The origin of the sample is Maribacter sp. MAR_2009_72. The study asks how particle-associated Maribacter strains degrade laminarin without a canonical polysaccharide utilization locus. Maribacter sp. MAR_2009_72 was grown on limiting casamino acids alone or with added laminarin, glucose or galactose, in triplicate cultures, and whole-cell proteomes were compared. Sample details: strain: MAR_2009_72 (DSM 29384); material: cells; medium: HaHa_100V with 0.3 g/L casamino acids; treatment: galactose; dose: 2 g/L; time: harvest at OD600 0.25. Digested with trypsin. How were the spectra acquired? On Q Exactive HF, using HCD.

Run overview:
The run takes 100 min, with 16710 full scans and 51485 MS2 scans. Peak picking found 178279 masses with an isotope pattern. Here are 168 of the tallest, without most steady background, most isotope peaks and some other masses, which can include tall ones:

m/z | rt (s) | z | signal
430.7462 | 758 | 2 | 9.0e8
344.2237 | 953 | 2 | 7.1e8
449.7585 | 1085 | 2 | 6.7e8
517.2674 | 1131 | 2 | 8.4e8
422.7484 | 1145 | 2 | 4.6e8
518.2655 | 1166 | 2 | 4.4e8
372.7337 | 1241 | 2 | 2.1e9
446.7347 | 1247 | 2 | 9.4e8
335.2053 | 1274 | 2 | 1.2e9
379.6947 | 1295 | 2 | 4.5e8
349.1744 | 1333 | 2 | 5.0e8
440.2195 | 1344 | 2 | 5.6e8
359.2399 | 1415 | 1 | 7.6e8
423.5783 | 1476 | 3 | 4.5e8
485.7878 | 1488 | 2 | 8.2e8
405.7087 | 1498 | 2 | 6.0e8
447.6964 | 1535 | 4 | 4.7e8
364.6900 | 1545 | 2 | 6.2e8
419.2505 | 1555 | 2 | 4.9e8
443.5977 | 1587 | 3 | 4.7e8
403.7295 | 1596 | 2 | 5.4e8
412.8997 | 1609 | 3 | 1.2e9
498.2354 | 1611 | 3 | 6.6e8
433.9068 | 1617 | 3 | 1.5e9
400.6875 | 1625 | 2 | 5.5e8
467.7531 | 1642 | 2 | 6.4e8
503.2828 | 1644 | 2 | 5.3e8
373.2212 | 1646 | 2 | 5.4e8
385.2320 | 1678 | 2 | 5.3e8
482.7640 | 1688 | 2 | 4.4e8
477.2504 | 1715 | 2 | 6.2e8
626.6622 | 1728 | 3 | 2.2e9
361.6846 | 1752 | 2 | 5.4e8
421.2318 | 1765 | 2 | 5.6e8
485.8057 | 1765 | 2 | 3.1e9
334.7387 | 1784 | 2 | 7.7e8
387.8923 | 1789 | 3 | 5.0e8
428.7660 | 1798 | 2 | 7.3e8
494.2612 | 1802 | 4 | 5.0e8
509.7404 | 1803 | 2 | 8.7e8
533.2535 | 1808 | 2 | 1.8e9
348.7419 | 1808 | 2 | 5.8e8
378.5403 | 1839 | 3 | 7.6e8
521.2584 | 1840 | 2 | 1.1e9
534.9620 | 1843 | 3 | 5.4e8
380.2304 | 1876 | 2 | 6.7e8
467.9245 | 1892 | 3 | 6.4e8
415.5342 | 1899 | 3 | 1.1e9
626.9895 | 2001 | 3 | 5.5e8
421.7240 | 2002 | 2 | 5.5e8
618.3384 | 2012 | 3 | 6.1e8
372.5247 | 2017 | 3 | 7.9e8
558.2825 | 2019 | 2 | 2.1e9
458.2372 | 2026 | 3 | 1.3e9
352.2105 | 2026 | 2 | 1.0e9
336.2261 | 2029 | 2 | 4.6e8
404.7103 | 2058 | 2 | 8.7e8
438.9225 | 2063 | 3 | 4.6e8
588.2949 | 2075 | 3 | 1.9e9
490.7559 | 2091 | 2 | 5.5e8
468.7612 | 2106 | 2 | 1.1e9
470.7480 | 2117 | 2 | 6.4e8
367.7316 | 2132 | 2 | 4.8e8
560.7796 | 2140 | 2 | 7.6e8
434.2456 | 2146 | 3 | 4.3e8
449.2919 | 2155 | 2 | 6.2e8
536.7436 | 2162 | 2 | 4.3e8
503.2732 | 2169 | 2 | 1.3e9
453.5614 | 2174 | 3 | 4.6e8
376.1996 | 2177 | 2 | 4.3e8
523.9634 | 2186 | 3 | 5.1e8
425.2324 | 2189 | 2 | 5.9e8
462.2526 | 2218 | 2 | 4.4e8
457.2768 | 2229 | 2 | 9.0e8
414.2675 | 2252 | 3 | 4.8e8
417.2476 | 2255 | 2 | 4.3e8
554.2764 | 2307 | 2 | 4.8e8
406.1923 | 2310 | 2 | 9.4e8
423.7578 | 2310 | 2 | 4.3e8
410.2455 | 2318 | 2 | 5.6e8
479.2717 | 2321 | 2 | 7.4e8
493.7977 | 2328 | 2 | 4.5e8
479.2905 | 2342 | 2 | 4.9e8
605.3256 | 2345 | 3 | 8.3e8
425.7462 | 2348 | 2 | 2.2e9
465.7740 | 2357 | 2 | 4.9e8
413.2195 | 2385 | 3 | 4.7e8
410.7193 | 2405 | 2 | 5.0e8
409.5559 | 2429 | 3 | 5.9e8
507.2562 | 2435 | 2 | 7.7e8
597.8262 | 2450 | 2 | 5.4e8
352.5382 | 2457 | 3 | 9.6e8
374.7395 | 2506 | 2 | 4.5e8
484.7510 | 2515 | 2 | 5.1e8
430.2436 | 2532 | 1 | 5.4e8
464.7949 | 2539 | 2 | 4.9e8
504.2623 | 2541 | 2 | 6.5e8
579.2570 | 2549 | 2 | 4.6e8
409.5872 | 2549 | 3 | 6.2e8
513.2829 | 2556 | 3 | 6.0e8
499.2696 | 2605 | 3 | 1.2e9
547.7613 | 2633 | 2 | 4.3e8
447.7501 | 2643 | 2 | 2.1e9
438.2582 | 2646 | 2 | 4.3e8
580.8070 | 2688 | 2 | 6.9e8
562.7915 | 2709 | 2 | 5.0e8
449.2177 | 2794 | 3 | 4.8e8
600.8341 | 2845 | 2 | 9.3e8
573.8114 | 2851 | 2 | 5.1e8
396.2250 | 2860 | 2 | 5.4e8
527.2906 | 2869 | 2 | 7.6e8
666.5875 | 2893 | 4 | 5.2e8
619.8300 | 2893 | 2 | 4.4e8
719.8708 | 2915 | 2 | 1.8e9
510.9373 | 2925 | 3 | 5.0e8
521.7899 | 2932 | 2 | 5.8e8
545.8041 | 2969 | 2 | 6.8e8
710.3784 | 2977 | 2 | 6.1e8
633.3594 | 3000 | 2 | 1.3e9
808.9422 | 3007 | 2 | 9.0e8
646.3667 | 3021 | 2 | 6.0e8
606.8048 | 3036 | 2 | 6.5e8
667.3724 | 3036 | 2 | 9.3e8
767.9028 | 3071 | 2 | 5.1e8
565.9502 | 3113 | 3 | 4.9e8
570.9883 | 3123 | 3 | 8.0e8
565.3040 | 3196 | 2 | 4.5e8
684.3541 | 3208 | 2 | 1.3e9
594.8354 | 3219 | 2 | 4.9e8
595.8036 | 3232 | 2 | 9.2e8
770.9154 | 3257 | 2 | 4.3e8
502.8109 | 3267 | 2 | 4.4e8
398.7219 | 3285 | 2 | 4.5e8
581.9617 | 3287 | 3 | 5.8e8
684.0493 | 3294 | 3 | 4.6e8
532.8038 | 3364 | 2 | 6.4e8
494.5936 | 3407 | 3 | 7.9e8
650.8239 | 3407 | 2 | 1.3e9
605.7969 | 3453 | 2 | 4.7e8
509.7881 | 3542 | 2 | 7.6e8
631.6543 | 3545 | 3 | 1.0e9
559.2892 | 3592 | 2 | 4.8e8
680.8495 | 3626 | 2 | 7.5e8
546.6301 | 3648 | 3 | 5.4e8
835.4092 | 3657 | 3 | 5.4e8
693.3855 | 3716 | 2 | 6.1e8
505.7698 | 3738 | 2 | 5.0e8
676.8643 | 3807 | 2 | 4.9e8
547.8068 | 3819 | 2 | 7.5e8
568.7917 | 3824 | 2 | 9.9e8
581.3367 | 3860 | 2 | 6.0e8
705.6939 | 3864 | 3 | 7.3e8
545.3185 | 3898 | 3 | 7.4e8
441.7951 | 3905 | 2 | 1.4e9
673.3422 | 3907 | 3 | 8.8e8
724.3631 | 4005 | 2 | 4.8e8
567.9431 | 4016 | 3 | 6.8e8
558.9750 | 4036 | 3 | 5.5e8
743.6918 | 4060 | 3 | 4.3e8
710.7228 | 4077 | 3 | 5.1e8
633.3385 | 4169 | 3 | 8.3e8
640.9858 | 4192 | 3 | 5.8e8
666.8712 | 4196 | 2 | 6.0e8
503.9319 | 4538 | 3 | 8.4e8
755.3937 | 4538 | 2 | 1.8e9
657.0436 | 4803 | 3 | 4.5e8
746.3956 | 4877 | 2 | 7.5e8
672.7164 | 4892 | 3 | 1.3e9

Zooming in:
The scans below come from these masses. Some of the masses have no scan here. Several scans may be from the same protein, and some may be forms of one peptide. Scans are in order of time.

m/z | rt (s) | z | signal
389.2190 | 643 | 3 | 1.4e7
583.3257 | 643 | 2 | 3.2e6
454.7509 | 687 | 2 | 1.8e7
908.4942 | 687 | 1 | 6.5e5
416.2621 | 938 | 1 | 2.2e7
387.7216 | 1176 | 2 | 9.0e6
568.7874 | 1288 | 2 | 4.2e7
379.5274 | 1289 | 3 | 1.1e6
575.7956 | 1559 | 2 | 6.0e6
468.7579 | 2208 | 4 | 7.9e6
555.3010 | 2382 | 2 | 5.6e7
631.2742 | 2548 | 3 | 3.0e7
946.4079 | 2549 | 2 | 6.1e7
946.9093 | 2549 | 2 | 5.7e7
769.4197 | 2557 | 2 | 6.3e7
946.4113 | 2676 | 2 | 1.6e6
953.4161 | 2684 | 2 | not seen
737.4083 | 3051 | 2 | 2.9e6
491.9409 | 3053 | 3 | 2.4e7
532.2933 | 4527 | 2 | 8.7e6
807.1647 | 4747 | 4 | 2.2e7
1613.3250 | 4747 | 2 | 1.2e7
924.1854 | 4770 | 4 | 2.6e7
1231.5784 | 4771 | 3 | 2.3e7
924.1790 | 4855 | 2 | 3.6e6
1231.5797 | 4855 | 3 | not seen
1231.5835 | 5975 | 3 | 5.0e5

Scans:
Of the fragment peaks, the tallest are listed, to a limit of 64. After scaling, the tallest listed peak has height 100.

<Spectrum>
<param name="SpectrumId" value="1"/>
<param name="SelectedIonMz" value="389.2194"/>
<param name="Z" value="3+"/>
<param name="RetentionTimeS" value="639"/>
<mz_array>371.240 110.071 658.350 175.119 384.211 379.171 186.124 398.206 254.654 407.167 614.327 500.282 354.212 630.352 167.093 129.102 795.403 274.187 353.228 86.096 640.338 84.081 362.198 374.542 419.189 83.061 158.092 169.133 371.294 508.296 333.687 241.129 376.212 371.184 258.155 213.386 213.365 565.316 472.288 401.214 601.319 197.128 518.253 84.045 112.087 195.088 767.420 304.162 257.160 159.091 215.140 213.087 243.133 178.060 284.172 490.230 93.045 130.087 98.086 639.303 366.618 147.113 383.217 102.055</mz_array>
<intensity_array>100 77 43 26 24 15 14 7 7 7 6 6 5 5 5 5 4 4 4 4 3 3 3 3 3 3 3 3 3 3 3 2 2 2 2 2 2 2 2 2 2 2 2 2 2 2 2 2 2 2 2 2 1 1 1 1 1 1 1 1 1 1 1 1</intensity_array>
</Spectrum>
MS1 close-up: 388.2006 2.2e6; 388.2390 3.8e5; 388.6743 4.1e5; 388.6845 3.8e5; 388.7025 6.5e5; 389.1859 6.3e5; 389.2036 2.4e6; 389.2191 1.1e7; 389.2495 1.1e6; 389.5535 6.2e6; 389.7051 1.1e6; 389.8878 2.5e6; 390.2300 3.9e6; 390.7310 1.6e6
Matched peaks: 175.119 is y1 +R | 274.187 is y2 +V | 508.296 is y4 +HP | 254.654 is y4++ | 565.316 is y5 +G | 333.687 is y6++ +T | 258.155 is b2 +TR | 371.240 is b3 +I | 186.124 is b3++ | 500.282 is b4 +E | 658.350 is b6 +TG | 795.403 is b7 +H | 398.206 is b7++ | 158.092 is y1-NH3 | 257.160 is y2-NH3 | 241.129 is b2-NH3 | 353.228 is b3-H2O | 354.212 is b3-NH3 | 640.338 is b6-H2O | 472.288 is a4 | 630.352 is a6 | 383.217 is precursor-H2O+++ | 167.093 is int. GH-CO | 169.133 is int. PV-CO | 195.088 is int. GH | 197.128 is int. PV | 215.140 is int. IE-CO | 243.133 is int. IE | 84.045 is imm E-H2O | 86.096 is imm L/I | 102.055 is imm E | 110.071 is imm H | 112.087 is imm R-NH3
Putative peptide: TRIETGHPVR
Confidence: 0.99

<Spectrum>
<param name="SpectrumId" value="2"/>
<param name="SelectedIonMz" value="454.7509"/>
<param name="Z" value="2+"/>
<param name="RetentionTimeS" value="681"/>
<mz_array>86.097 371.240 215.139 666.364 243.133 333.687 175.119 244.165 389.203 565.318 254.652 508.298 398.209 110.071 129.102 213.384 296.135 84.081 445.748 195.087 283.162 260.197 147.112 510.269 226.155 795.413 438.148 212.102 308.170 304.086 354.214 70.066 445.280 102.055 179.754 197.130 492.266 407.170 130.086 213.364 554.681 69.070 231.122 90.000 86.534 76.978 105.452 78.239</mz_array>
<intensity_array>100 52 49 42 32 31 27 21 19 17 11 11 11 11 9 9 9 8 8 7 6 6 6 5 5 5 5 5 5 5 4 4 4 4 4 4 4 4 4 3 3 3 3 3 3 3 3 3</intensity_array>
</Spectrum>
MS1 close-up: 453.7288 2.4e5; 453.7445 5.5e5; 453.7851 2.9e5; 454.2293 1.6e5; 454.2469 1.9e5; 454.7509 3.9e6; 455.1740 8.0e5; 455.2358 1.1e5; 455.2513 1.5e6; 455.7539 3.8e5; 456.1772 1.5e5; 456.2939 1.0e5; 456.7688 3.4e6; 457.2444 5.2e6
Relative to scan 1, the neutral mass is about 257.15 Da lighter. The peaks in common include that scan's y1, y4, y4++, y5 and y6++. Shifted by that mass: scan 1's b4 to 243.133 (b2 here).
Matched peaks: 175.119 is y1 +R | 371.240 is y3 +PV | 508.298 is y4 +H | 254.652 is y4++ | 565.318 is y5 +G | 283.162 is y5++ | 666.364 is y6 +T | 333.687 is y6++ | 795.413 is y7 +E | 398.209 is y7++ | 243.133 is b2 +IE | 354.214 is y3-NH3 | 389.203 is y7-H2O++ | 215.139 is a2 | 445.748 is precursor-H2O++ | 195.087 is int. GH | 197.130 is int. PV | 296.135 is int. TGH | 70.066 is imm P | 86.097 is imm L/I | 102.055 is imm E | 110.071 is imm H
Putative peptide: IETGHPVR
Confidence: 0.99

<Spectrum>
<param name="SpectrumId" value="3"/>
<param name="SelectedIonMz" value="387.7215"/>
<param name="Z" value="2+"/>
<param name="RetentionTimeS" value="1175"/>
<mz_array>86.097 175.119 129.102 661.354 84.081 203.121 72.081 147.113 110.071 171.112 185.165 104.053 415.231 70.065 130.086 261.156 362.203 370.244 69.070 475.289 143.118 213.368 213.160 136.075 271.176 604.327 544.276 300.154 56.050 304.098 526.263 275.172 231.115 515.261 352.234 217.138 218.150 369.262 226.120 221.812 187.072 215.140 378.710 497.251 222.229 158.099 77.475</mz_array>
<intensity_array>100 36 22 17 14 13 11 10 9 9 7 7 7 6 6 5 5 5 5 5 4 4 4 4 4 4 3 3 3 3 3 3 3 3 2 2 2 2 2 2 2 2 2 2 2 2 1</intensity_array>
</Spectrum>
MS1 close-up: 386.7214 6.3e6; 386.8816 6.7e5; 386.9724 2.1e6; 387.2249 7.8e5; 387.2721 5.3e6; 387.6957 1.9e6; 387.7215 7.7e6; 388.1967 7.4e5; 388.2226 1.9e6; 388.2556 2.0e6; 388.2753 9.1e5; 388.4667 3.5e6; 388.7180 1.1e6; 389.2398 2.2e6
Matched peaks: 147.113 is y1 +K | 261.156 is y2 +N | 362.203 is y3 +T | 475.289 is y4 +L | 604.327 is y5 +E | 661.354 is y6 +G | 171.112 is b2 +IG | 300.154 is b3 +E | 129.102 is y1-H2O | 130.086 is y1-NH3 | 143.118 is a2 | 378.710 is precursor-H2O++ | 187.072 is int. GE | 215.140 is int. LT | 84.081 is imm K-NH3 | 86.097 is imm L/I
Putative peptide: IGELTNK
Confidence: 0.99

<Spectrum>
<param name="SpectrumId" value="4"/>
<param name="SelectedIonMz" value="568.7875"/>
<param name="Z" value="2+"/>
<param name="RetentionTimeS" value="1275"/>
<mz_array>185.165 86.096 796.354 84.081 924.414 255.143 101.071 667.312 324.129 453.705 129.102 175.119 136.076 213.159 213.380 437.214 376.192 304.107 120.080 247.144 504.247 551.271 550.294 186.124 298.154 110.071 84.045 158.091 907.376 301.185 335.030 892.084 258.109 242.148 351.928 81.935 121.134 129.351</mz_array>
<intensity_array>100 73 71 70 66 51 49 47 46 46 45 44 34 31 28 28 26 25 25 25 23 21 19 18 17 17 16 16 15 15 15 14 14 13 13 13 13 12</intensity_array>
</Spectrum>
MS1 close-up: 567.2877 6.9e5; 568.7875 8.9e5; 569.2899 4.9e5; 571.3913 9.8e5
Matched peaks: 175.119 is y1 +R | 376.192 is y3 +SN | 504.247 is y4 +Q | 667.312 is y5 +Y | 796.354 is y6 +E | 924.414 is y7 +Q | 213.159 is b2 +VL | 158.091 is y1-NH3 | 907.376 is y7-NH3 | 453.705 is y7-H2O++ | 185.165 is a2 | 242.148 is int. LQ | 258.109 is int. QE | 84.045 is imm E-H2O | 86.096 is imm L/I | 101.071 is imm Q | 136.076 is imm Y
Putative peptide: VLQEYQSNR
Confidence: 0.99

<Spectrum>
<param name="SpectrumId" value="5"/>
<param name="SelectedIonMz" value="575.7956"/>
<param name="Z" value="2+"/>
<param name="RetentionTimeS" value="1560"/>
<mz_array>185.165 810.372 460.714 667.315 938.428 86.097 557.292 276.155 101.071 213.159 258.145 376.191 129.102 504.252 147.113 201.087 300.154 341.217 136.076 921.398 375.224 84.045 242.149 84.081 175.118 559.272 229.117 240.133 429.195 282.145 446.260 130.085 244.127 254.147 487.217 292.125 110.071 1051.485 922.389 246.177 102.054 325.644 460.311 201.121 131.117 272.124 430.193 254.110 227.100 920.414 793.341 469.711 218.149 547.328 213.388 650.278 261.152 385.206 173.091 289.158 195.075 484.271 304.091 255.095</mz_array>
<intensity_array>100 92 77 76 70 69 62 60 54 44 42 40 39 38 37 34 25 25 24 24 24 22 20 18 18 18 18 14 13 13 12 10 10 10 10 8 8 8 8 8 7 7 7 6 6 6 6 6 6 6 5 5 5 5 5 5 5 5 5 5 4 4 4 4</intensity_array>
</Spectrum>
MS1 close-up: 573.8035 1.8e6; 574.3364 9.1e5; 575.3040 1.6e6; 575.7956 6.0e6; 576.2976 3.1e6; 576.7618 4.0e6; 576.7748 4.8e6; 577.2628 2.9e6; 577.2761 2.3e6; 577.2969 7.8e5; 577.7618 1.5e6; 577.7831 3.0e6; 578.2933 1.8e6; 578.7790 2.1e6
Against scan 4, the neutral mass is about 14.02 Da heavier. Recurring here: scan 4's b2, y1, y3, y4 and y5. Shifted by that mass: scan 4's y6 to 810.372, y7 to 938.428.
Matched peaks: 175.118 is y1 +R | 289.158 is y2 +N | 376.191 is y3 +S | 504.252 is y4 +Q | 667.315 is y5 +Y | 810.372 is y6 +E[Methyl] | 938.428 is y7 +Q | 213.159 is b2 +VL | 341.217 is b3 +Q | 484.271 is b4 +E[Methyl] | 487.217 is y4-NH3 | 325.644 is y5-NH3++ | 793.341 is y6-NH3 | 920.414 is y7-H2O | 921.398 is y7-NH3 | 460.714 is y7-H2O++ | 185.165 is a2 | 242.149 is int. LQ | 244.127 is int. QE[Methyl]-CO | 254.110 is int. QE[Methyl]-H2O | 272.124 is int. QE[Methyl] | 385.206 is int. LQE[Methyl] | 84.045 is imm Q-NH3 | 86.097 is imm L/I | 101.071 is imm Q | 136.076 is imm Y
Putative peptide: VLQE[Methyl]YQSNR
Confidence: 0.90

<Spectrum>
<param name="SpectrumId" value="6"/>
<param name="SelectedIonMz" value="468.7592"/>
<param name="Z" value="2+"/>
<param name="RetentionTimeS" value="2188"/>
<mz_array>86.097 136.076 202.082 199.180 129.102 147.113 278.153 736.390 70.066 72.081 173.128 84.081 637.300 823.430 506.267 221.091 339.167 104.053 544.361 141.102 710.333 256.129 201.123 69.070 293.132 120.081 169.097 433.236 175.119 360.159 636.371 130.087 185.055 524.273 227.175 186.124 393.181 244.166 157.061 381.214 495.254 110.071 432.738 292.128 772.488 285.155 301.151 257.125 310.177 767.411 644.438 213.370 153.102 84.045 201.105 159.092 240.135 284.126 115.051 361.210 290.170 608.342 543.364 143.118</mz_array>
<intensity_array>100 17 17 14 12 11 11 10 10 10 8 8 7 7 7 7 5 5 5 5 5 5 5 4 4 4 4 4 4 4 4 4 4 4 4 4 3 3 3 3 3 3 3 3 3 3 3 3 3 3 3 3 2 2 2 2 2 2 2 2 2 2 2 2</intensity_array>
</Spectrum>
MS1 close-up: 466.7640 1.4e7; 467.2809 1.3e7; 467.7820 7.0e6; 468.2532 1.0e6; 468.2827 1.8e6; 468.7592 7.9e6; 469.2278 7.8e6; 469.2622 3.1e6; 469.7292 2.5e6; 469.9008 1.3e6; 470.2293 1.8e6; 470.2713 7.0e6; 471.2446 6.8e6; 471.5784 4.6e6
Matched peaks: 147.113 is y1 +K | 381.214 is y3 +FS | 495.254 is y4 +N | 608.342 is y5 +I | 736.390 is y7 +GA | 823.430 is y8 +S | 201.123 is b2 +IS | 129.102 is y1-H2O | 130.087 is y1-NH3 | 240.135 is b3-H2O | 173.128 is a2 | 84.081 is imm K-NH3 | 86.097 is imm L/I | 120.081 is imm F
Putative peptide: ISGAINFSK
Confidence: 0.50
Also possible: ISGALNFSK - 0.50
I/L variants: identical fragment masses.

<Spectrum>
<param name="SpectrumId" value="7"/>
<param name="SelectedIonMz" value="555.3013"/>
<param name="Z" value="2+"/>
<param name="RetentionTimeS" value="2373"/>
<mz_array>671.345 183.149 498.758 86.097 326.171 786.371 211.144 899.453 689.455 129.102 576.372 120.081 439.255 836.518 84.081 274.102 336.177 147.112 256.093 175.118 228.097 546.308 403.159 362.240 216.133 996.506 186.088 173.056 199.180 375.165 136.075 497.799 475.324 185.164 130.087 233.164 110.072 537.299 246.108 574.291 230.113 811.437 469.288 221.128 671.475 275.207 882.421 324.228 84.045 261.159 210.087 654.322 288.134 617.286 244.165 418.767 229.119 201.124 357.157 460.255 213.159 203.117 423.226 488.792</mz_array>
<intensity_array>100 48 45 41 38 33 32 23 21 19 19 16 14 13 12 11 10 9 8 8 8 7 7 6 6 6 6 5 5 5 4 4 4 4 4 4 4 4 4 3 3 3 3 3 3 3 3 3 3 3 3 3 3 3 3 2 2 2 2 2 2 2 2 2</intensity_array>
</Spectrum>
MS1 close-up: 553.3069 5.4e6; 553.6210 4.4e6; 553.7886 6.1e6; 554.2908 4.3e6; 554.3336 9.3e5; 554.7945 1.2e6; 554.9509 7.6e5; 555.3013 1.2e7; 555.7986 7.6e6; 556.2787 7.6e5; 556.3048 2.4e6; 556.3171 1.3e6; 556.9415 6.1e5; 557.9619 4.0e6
Matched peaks: none
Putative peptide: unassigned

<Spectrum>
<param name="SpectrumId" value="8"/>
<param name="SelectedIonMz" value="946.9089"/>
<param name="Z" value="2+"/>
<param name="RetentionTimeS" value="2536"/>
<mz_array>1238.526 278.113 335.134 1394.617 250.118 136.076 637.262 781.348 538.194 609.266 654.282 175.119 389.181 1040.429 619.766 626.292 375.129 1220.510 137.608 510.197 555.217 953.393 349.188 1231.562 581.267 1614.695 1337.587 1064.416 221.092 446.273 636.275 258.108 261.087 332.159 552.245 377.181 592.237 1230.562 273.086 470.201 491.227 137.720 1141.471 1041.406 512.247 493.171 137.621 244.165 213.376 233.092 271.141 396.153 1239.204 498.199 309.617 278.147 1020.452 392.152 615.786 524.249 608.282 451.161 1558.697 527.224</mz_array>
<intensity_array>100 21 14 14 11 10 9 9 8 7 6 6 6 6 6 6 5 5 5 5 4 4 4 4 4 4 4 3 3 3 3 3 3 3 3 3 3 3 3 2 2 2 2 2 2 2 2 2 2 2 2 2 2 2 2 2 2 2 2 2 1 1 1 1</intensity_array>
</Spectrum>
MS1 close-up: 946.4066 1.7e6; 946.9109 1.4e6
Matched peaks: 175.119 is y1 +R | 581.267 is y4 +QYD | 781.348 is y6 +AE | 953.393 is y8 +GD | 1040.429 is y9 +S | 1141.471 is y10 +T | 1238.526 is y11 +P | 619.766 is y11++ | 1337.587 is y12 +V | 1394.617 is y13 +G | 1614.695 is y15 +GY | 278.113 is b2 +NY | 335.134 is b3 +G | 498.199 is b4 +Y | 555.217 is b5 +G | 654.282 is b6 +V | 1220.510 is y11-H2O | 261.087 is b2-NH3 | 538.194 is b5-NH3 | 636.275 is b6-H2O | 637.262 is b6-NH3 | 250.118 is a2 | 470.201 is a4 | 527.224 is a5 | 626.292 is a6 | 221.092 is int. YG | 258.108 is int. EQ | 377.181 is int. GYGV | 136.076 is imm Y
Putative peptide: NYGYGVPTSGDAEQYDR selected as M+1
Confidence: 0.99

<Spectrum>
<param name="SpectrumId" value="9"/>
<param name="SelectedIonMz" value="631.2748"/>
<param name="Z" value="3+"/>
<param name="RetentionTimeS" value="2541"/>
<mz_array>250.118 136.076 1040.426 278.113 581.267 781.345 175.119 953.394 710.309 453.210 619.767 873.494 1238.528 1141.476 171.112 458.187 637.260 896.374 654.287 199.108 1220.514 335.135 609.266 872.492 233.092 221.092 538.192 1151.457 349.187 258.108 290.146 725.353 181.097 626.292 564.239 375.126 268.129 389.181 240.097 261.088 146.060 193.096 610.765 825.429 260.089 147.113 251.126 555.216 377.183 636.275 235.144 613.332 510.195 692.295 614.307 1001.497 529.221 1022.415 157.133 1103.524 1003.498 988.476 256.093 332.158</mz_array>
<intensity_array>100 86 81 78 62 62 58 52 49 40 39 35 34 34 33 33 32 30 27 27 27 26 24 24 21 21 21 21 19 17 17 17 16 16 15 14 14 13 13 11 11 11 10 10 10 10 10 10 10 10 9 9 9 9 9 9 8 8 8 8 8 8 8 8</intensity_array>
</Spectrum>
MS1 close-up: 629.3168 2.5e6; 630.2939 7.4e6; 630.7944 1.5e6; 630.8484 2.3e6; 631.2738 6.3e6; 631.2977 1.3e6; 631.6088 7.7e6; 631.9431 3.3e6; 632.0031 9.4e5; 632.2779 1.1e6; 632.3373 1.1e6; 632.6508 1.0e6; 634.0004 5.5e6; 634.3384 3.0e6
Matched peaks: 175.119 is y1 +R | 290.146 is y2 +D | 453.210 is y3 +Y | 581.267 is y4 +Q | 710.309 is y5 +E | 781.345 is y6 +A | 896.374 is y7 +D | 953.394 is y8 +G | 1040.426 is y9 +S | 1141.476 is y10 +T | 1238.528 is y11 +P | 619.767 is y11++ | 278.113 is b2 +NY | 335.135 is b3 +G | 555.216 is b5 +YG | 654.287 is b6 +V | 564.239 is y4-NH3 | 692.295 is y5-H2O | 1022.415 is y9-H2O | 1220.514 is y11-H2O | 610.765 is y11-H2O++ | 261.088 is b2-NH3 | 538.192 is b5-NH3 | 636.275 is b6-H2O | 637.260 is b6-NH3 | 250.118 is a2 | 626.292 is a6 | 171.112 is int. PT-CO | 181.097 is int. PT-H2O | 193.096 is int. YG-CO | 199.108 is int. PT | 221.092 is int. YG | 240.097 is int. EQ-H2O | 258.108 is int. EQ | 260.089 is int. SGD | 377.183 is int. GYGV | 458.187 is int. PTSGD | 529.221 is int. PTSGDA | 136.076 is imm Y
Putative peptide: NYGYGVPTSGDAEQYDR
Confidence: 0.99

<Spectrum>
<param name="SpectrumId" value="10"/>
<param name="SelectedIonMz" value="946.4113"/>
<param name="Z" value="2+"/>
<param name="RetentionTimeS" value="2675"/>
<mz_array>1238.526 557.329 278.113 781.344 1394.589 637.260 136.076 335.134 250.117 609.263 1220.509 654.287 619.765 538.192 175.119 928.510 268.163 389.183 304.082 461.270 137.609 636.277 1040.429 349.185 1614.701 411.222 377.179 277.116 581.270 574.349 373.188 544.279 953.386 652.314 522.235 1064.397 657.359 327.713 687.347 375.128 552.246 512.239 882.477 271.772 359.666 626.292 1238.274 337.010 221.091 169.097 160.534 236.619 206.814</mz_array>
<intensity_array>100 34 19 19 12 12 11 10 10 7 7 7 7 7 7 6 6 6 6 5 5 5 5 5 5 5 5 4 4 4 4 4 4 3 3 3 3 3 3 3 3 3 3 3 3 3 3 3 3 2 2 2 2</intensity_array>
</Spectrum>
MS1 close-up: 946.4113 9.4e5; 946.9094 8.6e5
The same neutral mass as scan 9, at another charge, but 2 min later. Recurring here: scan 9's b6, y1, y4, y6, y8, y9, y11 and y11++.
Matched peaks: 175.119 is y1 +R | 581.270 is y4 +QYD | 781.344 is y6 +AE | 953.386 is y8 +GD | 1040.429 is y9 +S | 1238.526 is y11 +PT | 619.765 is y11++ | 1614.701 is y15 | 278.113 is b2 +NY | 335.134 is b3 +G | 654.287 is b6 +YGV | 1220.509 is y11-H2O | 538.192 is b5-NH3 | 636.277 is b6-H2O | 637.260 is b6-NH3 | 250.117 is a2 | 626.292 is a6 | 221.091 is int. YG | 377.179 is int. GYGV | 136.076 is imm Y
Putative peptide: NYGYGVPTSGDAEQYDR
Confidence: 0.99

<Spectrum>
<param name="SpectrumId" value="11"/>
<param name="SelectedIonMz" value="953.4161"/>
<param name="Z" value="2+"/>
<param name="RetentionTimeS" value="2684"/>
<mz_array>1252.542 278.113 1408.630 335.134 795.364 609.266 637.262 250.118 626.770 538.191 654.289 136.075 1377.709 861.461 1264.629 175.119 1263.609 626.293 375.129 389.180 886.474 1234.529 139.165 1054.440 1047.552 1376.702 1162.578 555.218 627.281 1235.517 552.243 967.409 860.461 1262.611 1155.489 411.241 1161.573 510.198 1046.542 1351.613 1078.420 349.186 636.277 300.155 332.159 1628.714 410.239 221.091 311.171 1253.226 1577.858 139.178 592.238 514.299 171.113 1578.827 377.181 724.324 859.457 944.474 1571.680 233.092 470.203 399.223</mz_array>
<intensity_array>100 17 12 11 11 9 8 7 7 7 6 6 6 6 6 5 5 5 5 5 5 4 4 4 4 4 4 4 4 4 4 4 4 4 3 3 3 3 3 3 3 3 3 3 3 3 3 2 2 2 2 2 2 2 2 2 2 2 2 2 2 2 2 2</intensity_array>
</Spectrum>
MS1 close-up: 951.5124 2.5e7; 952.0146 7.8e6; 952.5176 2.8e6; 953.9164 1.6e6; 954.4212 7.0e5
Matched peaks: none
Putative peptide: unidentified

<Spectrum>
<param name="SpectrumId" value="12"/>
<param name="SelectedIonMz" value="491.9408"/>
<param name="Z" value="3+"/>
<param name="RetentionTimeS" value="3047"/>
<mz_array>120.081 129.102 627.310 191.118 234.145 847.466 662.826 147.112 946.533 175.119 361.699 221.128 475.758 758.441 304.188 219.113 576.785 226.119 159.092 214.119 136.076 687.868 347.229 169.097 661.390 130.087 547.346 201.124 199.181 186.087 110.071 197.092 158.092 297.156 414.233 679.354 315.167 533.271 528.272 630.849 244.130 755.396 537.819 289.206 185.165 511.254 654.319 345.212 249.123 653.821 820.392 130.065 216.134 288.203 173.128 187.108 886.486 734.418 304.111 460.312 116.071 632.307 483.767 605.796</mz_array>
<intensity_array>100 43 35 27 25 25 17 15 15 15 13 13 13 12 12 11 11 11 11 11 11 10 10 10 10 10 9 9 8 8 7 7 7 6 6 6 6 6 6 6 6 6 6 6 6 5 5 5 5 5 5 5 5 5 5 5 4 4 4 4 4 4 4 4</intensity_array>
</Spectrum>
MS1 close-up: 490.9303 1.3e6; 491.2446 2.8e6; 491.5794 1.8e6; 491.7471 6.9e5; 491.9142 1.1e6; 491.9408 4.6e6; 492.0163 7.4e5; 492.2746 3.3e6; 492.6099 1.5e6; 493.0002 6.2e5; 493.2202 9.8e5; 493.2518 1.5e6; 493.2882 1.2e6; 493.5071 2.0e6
Matched peaks: 147.112 is y1 +K | 234.145 is y2 +S | 347.229 is y3 +I | 460.312 is y4 +L | 547.346 is y5 +S | 661.390 is y6 +N | 847.466 is y7 +W | 946.533 is y8 +V | 537.819 is y9++ +K | 630.849 is y11++ +AD | 687.868 is y12++ +N | 214.119 is b2 +VN | 528.272 is b5 +ADK | 129.102 is y1-H2O | 130.087 is y1-NH3 | 216.134 is y2-H2O | 679.354 is y12-NH3++ | 197.092 is b2-NH3 | 511.254 is b5-NH3 | 315.167 is int. ADK | 414.233 is int. ADKV | 159.092 is imm W
Putative peptide: VNADKVWNSLISK
Confidence: 0.99

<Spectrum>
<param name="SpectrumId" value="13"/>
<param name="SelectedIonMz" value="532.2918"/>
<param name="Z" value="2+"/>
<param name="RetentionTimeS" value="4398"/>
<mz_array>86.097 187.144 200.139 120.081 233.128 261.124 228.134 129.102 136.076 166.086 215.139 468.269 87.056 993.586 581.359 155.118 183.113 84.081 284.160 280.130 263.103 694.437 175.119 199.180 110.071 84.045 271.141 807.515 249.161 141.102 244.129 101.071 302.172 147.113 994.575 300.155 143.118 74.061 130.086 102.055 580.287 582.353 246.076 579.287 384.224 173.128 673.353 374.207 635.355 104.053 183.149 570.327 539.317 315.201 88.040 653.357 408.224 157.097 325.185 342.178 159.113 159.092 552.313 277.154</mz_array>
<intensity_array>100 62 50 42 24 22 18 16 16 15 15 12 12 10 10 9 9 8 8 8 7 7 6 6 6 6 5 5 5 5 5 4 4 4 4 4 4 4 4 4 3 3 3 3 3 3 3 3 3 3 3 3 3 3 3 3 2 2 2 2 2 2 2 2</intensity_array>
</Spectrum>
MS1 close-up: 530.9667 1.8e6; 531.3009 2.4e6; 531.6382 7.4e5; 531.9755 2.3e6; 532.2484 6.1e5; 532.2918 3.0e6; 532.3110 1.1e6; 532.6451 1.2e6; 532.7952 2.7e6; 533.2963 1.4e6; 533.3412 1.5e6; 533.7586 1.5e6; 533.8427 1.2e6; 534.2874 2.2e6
Matched peaks: 166.086 is y1 +F | 280.130 is y2 +N | 215.139 is b2 +TI | 302.172 is b3 +S | 263.103 is y2-NH3 | 284.160 is b3-H2O | 539.317 is b6-H2O | 653.357 is b7-H2O | 74.061 is a1 | 187.144 is a2 | 129.102 is int. VG-CO | 157.097 is int. VG | 244.129 is int. SVG | 271.141 is int. GVN | 342.178 is int. NLN | 384.224 is int. GVNL | 86.097 is imm L/I | 87.056 is imm N | 120.081 is imm F
Putative peptide: TISVGVNLNF
Confidence: 0.90
Another precursor seems to contribute: NIPYIGELLLGHVR (3+, m/z 531.98): 175.119 is y1 | 228.134 is b2 | 325.185 is b3 | 468.269 is y4 | 694.437 is y6 | 807.515 is y7 | 993.586 is y9

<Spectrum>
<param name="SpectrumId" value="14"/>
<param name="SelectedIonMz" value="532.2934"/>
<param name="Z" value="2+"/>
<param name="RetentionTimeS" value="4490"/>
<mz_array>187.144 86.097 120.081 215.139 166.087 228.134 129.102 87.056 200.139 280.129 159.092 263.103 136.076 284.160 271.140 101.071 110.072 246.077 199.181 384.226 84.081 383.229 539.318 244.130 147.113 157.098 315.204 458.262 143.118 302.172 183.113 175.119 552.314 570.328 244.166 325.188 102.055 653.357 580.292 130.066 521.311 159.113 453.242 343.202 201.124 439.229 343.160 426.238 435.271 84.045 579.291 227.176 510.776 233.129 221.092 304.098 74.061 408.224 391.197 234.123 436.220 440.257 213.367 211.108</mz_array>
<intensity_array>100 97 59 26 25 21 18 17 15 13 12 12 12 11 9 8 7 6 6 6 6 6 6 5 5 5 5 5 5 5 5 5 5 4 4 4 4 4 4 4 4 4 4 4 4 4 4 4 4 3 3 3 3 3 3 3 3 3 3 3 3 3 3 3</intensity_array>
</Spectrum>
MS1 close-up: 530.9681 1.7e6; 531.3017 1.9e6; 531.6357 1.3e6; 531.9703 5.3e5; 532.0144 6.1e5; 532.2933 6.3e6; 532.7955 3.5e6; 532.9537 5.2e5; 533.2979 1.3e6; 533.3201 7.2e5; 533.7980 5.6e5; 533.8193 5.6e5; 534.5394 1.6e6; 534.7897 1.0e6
The same precursor as scan 13, but 2 min later. Shared peaks include scan 13's b2, b3, y1 and y2.
Matched peaks: 166.087 is y1 +F | 280.129 is y2 +N | 215.139 is b2 +TI | 302.172 is b3 +S | 458.262 is b5 +VG | 263.103 is y2-NH3 | 284.160 is b3-H2O | 383.229 is b4-H2O | 539.318 is b6-H2O | 653.357 is b7-H2O | 74.061 is a1 | 187.144 is a2 | 129.102 is int. VG-CO | 157.098 is int. VG | 183.113 is int. IS-H2O | 200.139 is int. NL-CO | 201.124 is int. IS | 228.134 is int. NL | 244.130 is int. SVG | 271.140 is int. GVN | 384.226 is int. GVNL | 86.097 is imm L/I | 87.056 is imm N | 120.081 is imm F
Putative peptide: TISVGVNLNF
Confidence: 0.99

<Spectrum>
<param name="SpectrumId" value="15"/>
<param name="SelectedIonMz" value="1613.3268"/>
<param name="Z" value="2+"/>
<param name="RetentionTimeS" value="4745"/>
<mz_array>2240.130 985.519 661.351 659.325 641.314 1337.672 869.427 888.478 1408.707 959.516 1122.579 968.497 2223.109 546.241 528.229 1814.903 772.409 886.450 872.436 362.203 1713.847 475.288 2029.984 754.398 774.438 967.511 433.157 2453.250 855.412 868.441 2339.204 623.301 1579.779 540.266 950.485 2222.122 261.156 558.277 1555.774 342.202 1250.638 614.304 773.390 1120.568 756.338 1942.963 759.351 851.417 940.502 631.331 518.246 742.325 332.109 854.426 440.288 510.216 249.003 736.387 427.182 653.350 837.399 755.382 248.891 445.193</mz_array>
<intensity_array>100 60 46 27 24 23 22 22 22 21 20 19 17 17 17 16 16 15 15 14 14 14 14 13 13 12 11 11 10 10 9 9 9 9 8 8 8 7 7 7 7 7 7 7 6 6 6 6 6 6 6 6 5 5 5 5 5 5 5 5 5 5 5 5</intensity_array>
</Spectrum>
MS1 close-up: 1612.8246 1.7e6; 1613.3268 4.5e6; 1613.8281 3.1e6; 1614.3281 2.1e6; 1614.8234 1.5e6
Matched peaks: 261.156 is y2 +NK | 362.203 is y3 +T | 475.288 is y4 +L | 661.351 is y6 +GE | 774.438 is y7 +I | 888.478 is y8 +N | 959.516 is y9 +A | 1122.579 is y10 +Y | 1250.638 is y11 +Q | 1337.672 is y12 +S | 1408.707 is y13 +A | 1555.774 is y14 +F | 1713.847 is y16 +TG | 1814.903 is y17 +T | 1942.963 is y18 +Q | 2029.984 is y19 +S | 2240.130 is y21 +PL | 1120.568 is y21++ | 2339.204 is y22 +V | 2453.250 is y23 +N | 433.157 is b4 | 546.241 is b5 +L | 659.325 is b6 +L | 772.409 is b7 +L | 886.450 is b8 +N | 985.519 is b9 +V | 2222.122 is y21-H2O | 2223.109 is y21-NH3 | 528.229 is b5-H2O | 641.314 is b6-H2O | 754.398 is b7-H2O | 868.441 is b8-H2O | 869.427 is b8-NH3 | 967.511 is b9-H2O | 968.497 is b9-NH3 | 518.246 is a5 | 631.331 is a6 | 332.109 is int. SED | 342.202 is int. DLL | 440.288 is int. LLNV | 445.193 is int. SEDL
Putative peptide: TSEDLLLNVPLSQTTGFASQYANIGELTNK selected as M+1
Confidence: 0.90

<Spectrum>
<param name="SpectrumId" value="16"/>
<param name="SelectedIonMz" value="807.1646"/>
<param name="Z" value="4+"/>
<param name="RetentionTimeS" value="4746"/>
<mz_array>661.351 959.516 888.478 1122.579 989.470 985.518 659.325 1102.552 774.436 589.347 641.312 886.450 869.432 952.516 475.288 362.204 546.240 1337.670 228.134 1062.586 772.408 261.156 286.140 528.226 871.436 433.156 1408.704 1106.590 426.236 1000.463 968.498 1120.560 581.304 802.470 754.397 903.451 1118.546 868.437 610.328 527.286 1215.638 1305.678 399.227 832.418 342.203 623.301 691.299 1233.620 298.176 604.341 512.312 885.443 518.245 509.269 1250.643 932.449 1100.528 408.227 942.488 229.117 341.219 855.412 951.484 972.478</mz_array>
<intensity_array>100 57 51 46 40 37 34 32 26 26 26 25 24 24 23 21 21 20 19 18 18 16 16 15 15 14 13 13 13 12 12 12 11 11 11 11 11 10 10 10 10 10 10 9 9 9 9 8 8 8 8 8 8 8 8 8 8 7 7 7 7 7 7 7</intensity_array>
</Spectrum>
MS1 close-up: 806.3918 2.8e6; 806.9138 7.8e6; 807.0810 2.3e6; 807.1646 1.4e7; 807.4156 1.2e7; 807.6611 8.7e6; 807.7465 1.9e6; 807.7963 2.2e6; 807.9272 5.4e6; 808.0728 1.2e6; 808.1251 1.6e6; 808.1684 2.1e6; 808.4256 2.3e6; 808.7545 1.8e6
Matched peaks: 261.156 is y2 +NK | 362.204 is y3 +T | 475.288 is y4 +L | 661.351 is y6 +GE | 774.436 is y7 +I | 888.478 is y8 +N | 959.516 is y9 +A | 1122.579 is y10 +Y | 1250.643 is y11 +Q | 1337.670 is y12 +S | 1408.704 is y13 +A | 1120.560 is y21++ | 433.156 is b4 | 546.240 is b5 +L | 659.325 is b6 +L | 772.408 is b7 +L | 886.450 is b8 +N | 985.518 is b9 +V | 942.488 is y9-NH3 | 1233.620 is y11-NH3 | 528.226 is b5-H2O | 641.312 is b6-H2O | 754.397 is b7-H2O | 868.437 is b8-H2O | 869.432 is b8-NH3 | 968.498 is b9-NH3 | 518.245 is a5 | 228.134 is int. LN | 229.117 is int. DL | 298.176 is int. PLS | 341.219 is int. LLN | 342.203 is int. DLL | 426.236 is int. PLSQ | 527.286 is int. PLSQT
Putative peptide: TSEDLLLNVPLSQTTGFASQYANIGELTNK selected as M+1
Confidence: 0.90

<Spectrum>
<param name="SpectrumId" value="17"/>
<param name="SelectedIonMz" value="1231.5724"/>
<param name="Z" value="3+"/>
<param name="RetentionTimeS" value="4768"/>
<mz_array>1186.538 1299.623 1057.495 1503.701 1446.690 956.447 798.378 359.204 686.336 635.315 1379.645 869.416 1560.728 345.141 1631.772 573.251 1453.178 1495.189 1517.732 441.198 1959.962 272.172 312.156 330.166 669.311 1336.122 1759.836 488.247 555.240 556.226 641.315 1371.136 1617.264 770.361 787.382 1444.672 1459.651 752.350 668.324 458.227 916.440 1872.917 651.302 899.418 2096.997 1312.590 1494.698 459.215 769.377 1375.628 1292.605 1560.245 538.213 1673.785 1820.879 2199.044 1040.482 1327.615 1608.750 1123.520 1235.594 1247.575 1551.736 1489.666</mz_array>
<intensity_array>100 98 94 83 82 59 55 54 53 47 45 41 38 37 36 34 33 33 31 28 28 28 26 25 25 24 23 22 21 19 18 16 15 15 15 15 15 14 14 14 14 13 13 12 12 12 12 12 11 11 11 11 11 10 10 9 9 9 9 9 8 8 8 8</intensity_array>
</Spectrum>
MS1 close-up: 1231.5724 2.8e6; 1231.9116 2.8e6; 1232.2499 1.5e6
Matched peaks: 272.172 is y2 +PR | 359.204 is y3 +S | 488.247 is y4 +E | 635.315 is y5 +F | 798.378 is y6 +Y | 869.416 is y7 +A | 956.447 is y8 +S | 1057.495 is y9 +T | 1186.538 is y10 +E | 1299.623 is y11 +L | 1446.690 is y12 +F | 1517.732 is y13 +A | 1631.772 is y14 +N | 1759.836 is y15 +Q | 1872.917 is y16 +L | 1959.962 is y17 +S | 2096.997 is y18 +H | 1235.594 is y22++ | 1292.605 is y23++ +N | 1336.122 is y24++ +S | 1379.645 is y25++ +S | 1453.178 is y26++ +F | 1503.701 is y27++ +T | 1560.245 is y28++ +I | 1617.264 is y29++ +N | 330.166 is b3 +DLT | 573.251 is b5 +EN | 686.336 is b6 +I | 787.382 is b7 +T | 1123.520 is b21++ | 641.315 is y11-H2O++ | 1327.615 is y24-NH3++ | 1371.136 is y25-NH3++ | 1444.672 is y26-NH3++ | 1495.189 is y27-NH3++ | 1551.736 is y28-NH3++ | 1608.750 is y29-NH3++ | 312.156 is b3-H2O | 441.198 is b4-H2O | 555.240 is b5-H2O | 556.226 is b5-NH3 | 668.324 is b6-H2O | 669.311 is b6-NH3 | 769.377 is b7-H2O | 770.361 is b7-NH3 | 916.440 is b8-H2O | 345.141 is int. TEN | 458.227 is int. LTEN
Putative peptide: DLTENITFSSNNSATHSLQNAFLETSAYFESPR selected as M+1
Confidence: 0.99

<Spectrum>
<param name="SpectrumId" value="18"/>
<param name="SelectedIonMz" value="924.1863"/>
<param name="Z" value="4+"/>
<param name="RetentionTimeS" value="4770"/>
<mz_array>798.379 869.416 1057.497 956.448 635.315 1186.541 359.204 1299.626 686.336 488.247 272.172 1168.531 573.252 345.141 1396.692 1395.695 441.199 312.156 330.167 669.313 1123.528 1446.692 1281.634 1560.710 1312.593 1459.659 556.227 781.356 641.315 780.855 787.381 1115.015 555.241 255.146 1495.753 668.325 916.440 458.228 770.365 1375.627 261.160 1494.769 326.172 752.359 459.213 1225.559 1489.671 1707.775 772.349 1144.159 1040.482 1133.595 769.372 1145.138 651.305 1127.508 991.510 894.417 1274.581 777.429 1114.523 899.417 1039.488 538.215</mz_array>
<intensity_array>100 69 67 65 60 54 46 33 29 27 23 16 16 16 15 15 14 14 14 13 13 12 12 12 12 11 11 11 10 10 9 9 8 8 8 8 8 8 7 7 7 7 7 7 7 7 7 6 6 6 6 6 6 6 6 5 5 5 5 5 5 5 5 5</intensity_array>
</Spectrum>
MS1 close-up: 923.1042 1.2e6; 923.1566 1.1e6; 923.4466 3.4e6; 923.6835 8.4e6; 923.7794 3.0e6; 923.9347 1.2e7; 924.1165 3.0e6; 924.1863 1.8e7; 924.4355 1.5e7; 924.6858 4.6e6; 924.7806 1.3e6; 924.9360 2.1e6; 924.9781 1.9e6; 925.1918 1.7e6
Matched peaks: 272.172 is y2 +PR | 359.204 is y3 +S | 488.247 is y4 +E | 635.315 is y5 +F | 798.379 is y6 +Y | 869.416 is y7 +A | 956.448 is y8 +S | 1057.497 is y9 +T | 1186.541 is y10 +E | 1299.626 is y11 +L | 1446.692 is y12 +F | 330.167 is b3 +DLT | 459.213 is b4 +E | 573.252 is b5 +N | 686.336 is b6 +I | 787.381 is b7 +T | 1123.528 is b21++ | 255.146 is y2-NH3 | 781.356 is y6-NH3 | 1039.488 is y9-H2O | 1168.531 is y10-H2O | 641.315 is y11-H2O++ | 312.156 is b3-H2O | 441.199 is b4-H2O | 555.241 is b5-H2O | 556.227 is b5-NH3 | 668.325 is b6-H2O | 669.313 is b6-NH3 | 769.372 is b7-H2O | 770.365 is b7-NH3 | 916.440 is b8-H2O | 1114.523 is b21-H2O++ | 1115.015 is b21-NH3++ | 261.160 is int. FL | 345.141 is int. TEN | 458.228 is int. LTEN
Putative peptide: DLTENITFSSNNSATHSLQNAFLETSAYFESPR selected as M+2
Confidence: 0.95

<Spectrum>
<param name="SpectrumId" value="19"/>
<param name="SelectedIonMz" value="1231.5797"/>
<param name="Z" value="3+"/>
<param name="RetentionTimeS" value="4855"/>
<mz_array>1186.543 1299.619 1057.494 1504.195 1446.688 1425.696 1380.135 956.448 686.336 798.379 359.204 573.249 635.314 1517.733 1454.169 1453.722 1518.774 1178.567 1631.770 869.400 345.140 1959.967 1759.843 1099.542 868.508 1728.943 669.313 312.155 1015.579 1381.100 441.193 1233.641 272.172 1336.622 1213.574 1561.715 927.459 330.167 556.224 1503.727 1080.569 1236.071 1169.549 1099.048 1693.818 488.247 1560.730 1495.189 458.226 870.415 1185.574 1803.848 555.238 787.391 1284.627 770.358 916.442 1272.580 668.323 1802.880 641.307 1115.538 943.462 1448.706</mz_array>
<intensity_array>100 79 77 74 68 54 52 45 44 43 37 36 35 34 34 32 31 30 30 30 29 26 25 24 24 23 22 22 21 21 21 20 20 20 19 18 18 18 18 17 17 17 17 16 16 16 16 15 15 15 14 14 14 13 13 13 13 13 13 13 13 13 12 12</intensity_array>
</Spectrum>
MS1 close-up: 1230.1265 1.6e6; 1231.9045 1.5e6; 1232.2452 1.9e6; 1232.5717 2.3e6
Matched peaks: 272.172 is y2 +PR | 359.204 is y3 +S | 488.247 is y4 +E | 635.314 is y5 +F | 798.379 is y6 +Y | 956.448 is y8 +SA | 1057.494 is y9 +T | 1186.543 is y10 +E | 1299.619 is y11 +L | 1446.688 is y12 +F | 1517.733 is y13 +A | 1631.770 is y14 +N | 1759.843 is y15 +Q | 1959.967 is y17 +SL | 1099.542 is y19++ +TH | 1178.567 is y21++ +SA | 1236.071 is y22++ +N[Deamidated] | 1336.622 is y24++ +SN | 1380.135 is y25++ +S | 1504.195 is y27++ +TF | 1560.730 is y28++ +I | 330.167 is b3 +DLT | 573.249 is b5 +EN | 686.336 is b6 +I | 787.391 is b7 +T | 641.307 is y11-H2O++ | 1169.549 is y21-H2O++ | 1495.189 is y27-H2O++ | 312.155 is b3-H2O | 441.193 is b4-H2O | 555.238 is b5-H2O | 556.224 is b5-NH3 | 668.323 is b6-H2O | 669.313 is b6-NH3 | 770.358 is b7-NH3 | 916.442 is b8-H2O | 345.140 is int. TEN | 458.226 is int. LTEN
Putative peptide: DLTENITFSSNN[Deamidated]SATHSLQNAFLETSAYFESPR
Confidence: 0.85
Also possible: DLTENITFSSN[Deamidated]NSATHSLQNAFLETSAYFESPR - 0.15
Positional isomers that this scan does not fully resolve.

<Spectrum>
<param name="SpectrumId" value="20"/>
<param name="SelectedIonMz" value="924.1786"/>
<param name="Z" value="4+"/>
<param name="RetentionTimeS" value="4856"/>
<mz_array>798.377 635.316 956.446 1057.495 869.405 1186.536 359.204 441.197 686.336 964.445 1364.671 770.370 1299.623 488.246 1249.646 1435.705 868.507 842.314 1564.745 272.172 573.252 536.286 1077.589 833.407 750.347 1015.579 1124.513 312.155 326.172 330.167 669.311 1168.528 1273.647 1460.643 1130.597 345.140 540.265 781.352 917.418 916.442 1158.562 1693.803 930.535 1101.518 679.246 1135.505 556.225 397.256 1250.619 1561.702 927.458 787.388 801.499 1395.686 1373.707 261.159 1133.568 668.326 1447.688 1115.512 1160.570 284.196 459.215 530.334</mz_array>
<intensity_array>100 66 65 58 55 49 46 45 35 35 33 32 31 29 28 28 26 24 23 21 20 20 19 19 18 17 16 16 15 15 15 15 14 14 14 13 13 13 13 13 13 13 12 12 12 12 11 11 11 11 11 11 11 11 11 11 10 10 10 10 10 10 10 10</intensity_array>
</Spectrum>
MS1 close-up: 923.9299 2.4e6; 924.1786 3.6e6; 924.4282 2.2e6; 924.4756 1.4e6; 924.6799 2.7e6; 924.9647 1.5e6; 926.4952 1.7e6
Matched peaks: 272.172 is y2 +PR | 359.204 is y3 +S | 488.246 is y4 +E | 635.316 is y5 +F | 798.377 is y6 +Y | 956.446 is y8 +SA | 1057.495 is y9 +T | 1186.536 is y10 +E | 1299.623 is y11 +L | 330.167 is b3 +DLT | 573.252 is b5 +EN | 686.336 is b6 +I | 787.388 is b7 +T | 781.352 is y6-NH3 | 1168.528 is y10-H2O | 312.155 is b3-H2O | 441.197 is b4-H2O | 556.225 is b5-NH3 | 668.326 is b6-H2O | 669.311 is b6-NH3 | 916.442 is b8-H2O | 917.418 is b8-NH3 | 261.159 is int. FL | 345.140 is int. TEN
Putative peptide: DLTENITFSSNNSATHSLQN[Deamidated]AFLETSAYFESPR selected as M+1
Confidence: 0.25
Also possible: DLTENITFSSNN[Deamidated]SATHSLQNAFLETSAYFESPR selected as M+1 - 0.25; DLTENITFSSN[Deamidated]NSATHSLQNAFLETSAYFESPR selected as M+1 - 0.25; DLTENITFSSNNSATHSLQNAFLETSAYFESPR selected as M+2 - 0.05; other - 0.20
The extra dalton could be deamidation or an isotope peak.

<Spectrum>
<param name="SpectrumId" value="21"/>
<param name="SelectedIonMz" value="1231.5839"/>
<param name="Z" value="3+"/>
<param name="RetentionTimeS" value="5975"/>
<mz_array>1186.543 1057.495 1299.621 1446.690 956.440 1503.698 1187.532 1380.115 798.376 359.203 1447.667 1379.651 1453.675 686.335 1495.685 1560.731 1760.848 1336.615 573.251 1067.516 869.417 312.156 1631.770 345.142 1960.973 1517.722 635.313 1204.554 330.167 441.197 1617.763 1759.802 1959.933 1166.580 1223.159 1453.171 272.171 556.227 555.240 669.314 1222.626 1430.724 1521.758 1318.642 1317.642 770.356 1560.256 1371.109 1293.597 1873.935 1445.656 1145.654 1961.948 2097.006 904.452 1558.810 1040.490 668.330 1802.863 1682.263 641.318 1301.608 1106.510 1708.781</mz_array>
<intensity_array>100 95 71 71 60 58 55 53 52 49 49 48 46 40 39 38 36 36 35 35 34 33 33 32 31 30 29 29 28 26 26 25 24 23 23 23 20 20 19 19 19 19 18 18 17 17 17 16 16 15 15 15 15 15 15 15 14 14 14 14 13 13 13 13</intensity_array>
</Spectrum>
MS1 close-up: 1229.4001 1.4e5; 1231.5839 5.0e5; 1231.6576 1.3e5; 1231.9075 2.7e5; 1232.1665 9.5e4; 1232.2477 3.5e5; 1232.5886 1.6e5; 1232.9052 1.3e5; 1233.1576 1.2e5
Matched peaks: 272.171 is y2 +PR | 359.203 is y3 +S | 635.313 is y5 +FE | 798.376 is y6 +Y | 869.417 is y7 +A | 956.440 is y8 +S | 1057.495 is y9 +T | 1186.543 is y10 +E | 1299.621 is y11 +L | 1446.690 is y12 +F | 1517.722 is y13 +A | 1631.770 is y14 +N | 1959.933 is y17 +SLQ | 2097.006 is y18 +H | 1379.651 is y25++ | 1453.171 is y26++ +F | 1503.698 is y27++ +T | 1560.256 is y28++ +I | 330.167 is b3 +DLT | 573.251 is b5 +EN | 686.335 is b6 +I | 1336.615 is b12 | 1447.667 is b27++ | 641.318 is y11-H2O++ | 1040.490 is y18-NH3++ | 1371.109 is y25-NH3++ | 312.156 is b3-H2O | 441.197 is b4-H2O | 555.240 is b5-H2O | 556.227 is b5-NH3 | 668.330 is b6-H2O | 669.314 is b6-NH3 | 770.356 is b7-NH3 | 1204.554 is b11-H2O | 345.142 is int. TEN | 1453.675 is y26++ M+1
Putative peptide: DLTENITFSSNNSATHSLQNAFLETSAYFESPR selected as M+1
Confidence: 0.60
Also possible: DLTENITFSSNN[Deamidated]SATHSLQNAFLETSAYFESPR - 0.20; DLTENITFSSN[Deamidated]NSATHSLQNAFLETSAYFESPR - 0.20
The extra dalton could be deamidation or an isotope peak.

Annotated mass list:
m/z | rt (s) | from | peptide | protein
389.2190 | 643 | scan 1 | TRIETGHPVR | TonB-linked outer membrane protein, SusC/RagA family (A0A1H4JNK1)
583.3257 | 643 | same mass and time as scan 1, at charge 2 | TRIETGHPVR | TonB-linked outer membrane protein, SusC/RagA family (A0A1H4JNK1)
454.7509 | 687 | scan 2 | IETGHPVR | TonB-linked outer membrane protein, SusC/RagA family (A0A1H4JNK1)
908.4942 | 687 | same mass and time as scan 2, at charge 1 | IETGHPVR | TonB-linked outer membrane protein, SusC/RagA family (A0A1H4JNK1)
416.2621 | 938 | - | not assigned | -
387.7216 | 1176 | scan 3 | IGELTNK | TonB-linked outer membrane protein, SusC/RagA family (A0A1H4JNK1)
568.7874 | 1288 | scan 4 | VLQEYQSNR | TonB-linked outer membrane protein, SusC/RagA family (A0A1H4JNK1)
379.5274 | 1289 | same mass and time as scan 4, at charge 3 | VLQEYQSNR | TonB-linked outer membrane protein, SusC/RagA family (A0A1H4JNK1)
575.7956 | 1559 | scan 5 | VLQE[Methyl]YQSNR | TonB-linked outer membrane protein, SusC/RagA family (A0A1H4JNK1)
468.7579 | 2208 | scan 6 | ISGAINFSK (I or L uncertain) | TonB-linked outer membrane protein, SusC/RagA family (A0A1H4JNK1)
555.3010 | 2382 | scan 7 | not assigned | -
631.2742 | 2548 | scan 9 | NYGYGVPTSGDAEQYDR | TonB-linked outer membrane protein, SusC/RagA family (A0A1H4JNK1)
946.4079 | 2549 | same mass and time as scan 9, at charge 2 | NYGYGVPTSGDAEQYDR | TonB-linked outer membrane protein, SusC/RagA family (A0A1H4JNK1)
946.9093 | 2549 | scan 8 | NYGYGVPTSGDAEQYDR selected as M+1 | TonB-linked outer membrane protein, SusC/RagA family (A0A1H4JNK1)
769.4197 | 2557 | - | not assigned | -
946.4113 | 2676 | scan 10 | NYGYGVPTSGDAEQYDR | TonB-linked outer membrane protein, SusC/RagA family (A0A1H4JNK1)
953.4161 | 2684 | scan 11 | not assigned | -
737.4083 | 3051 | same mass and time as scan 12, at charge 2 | VNADKVWNSLISK | -
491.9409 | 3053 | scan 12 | VNADKVWNSLISK | -
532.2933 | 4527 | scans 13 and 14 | TISVGVNLNF | TonB-linked outer membrane protein, SusC/RagA family (A0A1H4JNK1)
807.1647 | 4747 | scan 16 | TSEDLLLNVPLSQTTGFASQYANIGELTNK selected as M+1 | -
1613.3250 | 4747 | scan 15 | TSEDLLLNVPLSQTTGFASQYANIGELTNK selected as M+1 | -
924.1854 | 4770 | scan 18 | DLTENITFSSNNSATHSLQNAFLETSAYFESPR selected as M+2 | TonB-linked outer membrane protein, SusC/RagA family (A0A1H4JNK1)
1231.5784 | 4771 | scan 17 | DLTENITFSSNNSATHSLQNAFLETSAYFESPR selected as M+1 | TonB-linked outer membrane protein, SusC/RagA family (A0A1H4JNK1)
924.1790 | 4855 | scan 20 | DLTENITFSSNNSATHSLQN[Deamidated]AFLETSAYFESPR selected as M+1 (uncertain) | TonB-linked outer membrane protein, SusC/RagA family (A0A1H4JNK1)
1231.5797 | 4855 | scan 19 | DLTENITFSSNN[Deamidated]SATHSLQNAFLETSAYFESPR (site uncertain) | TonB-linked outer membrane protein, SusC/RagA family (A0A1H4JNK1)
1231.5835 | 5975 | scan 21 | DLTENITFSSNNSATHSLQNAFLETSAYFESPR selected as M+1 (uncertain) | TonB-linked outer membrane protein, SusC/RagA family (A0A1H4JNK1)

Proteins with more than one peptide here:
- Scans 1, 2, 3, 4, 5, 6, 8, 9, 10, 13, 14, 17, 18, 19, 20 and 21: 8 peptides of TonB-linked outer membrane protein, SusC/RagA family (SAMN05192540_0482, A0A1H4JNK1, Maribacter dokdonensis). These scans cover residues 364-405, 486-502, 529-537, 736-742, 792-801 and 1008-1017 of its 1017 residues.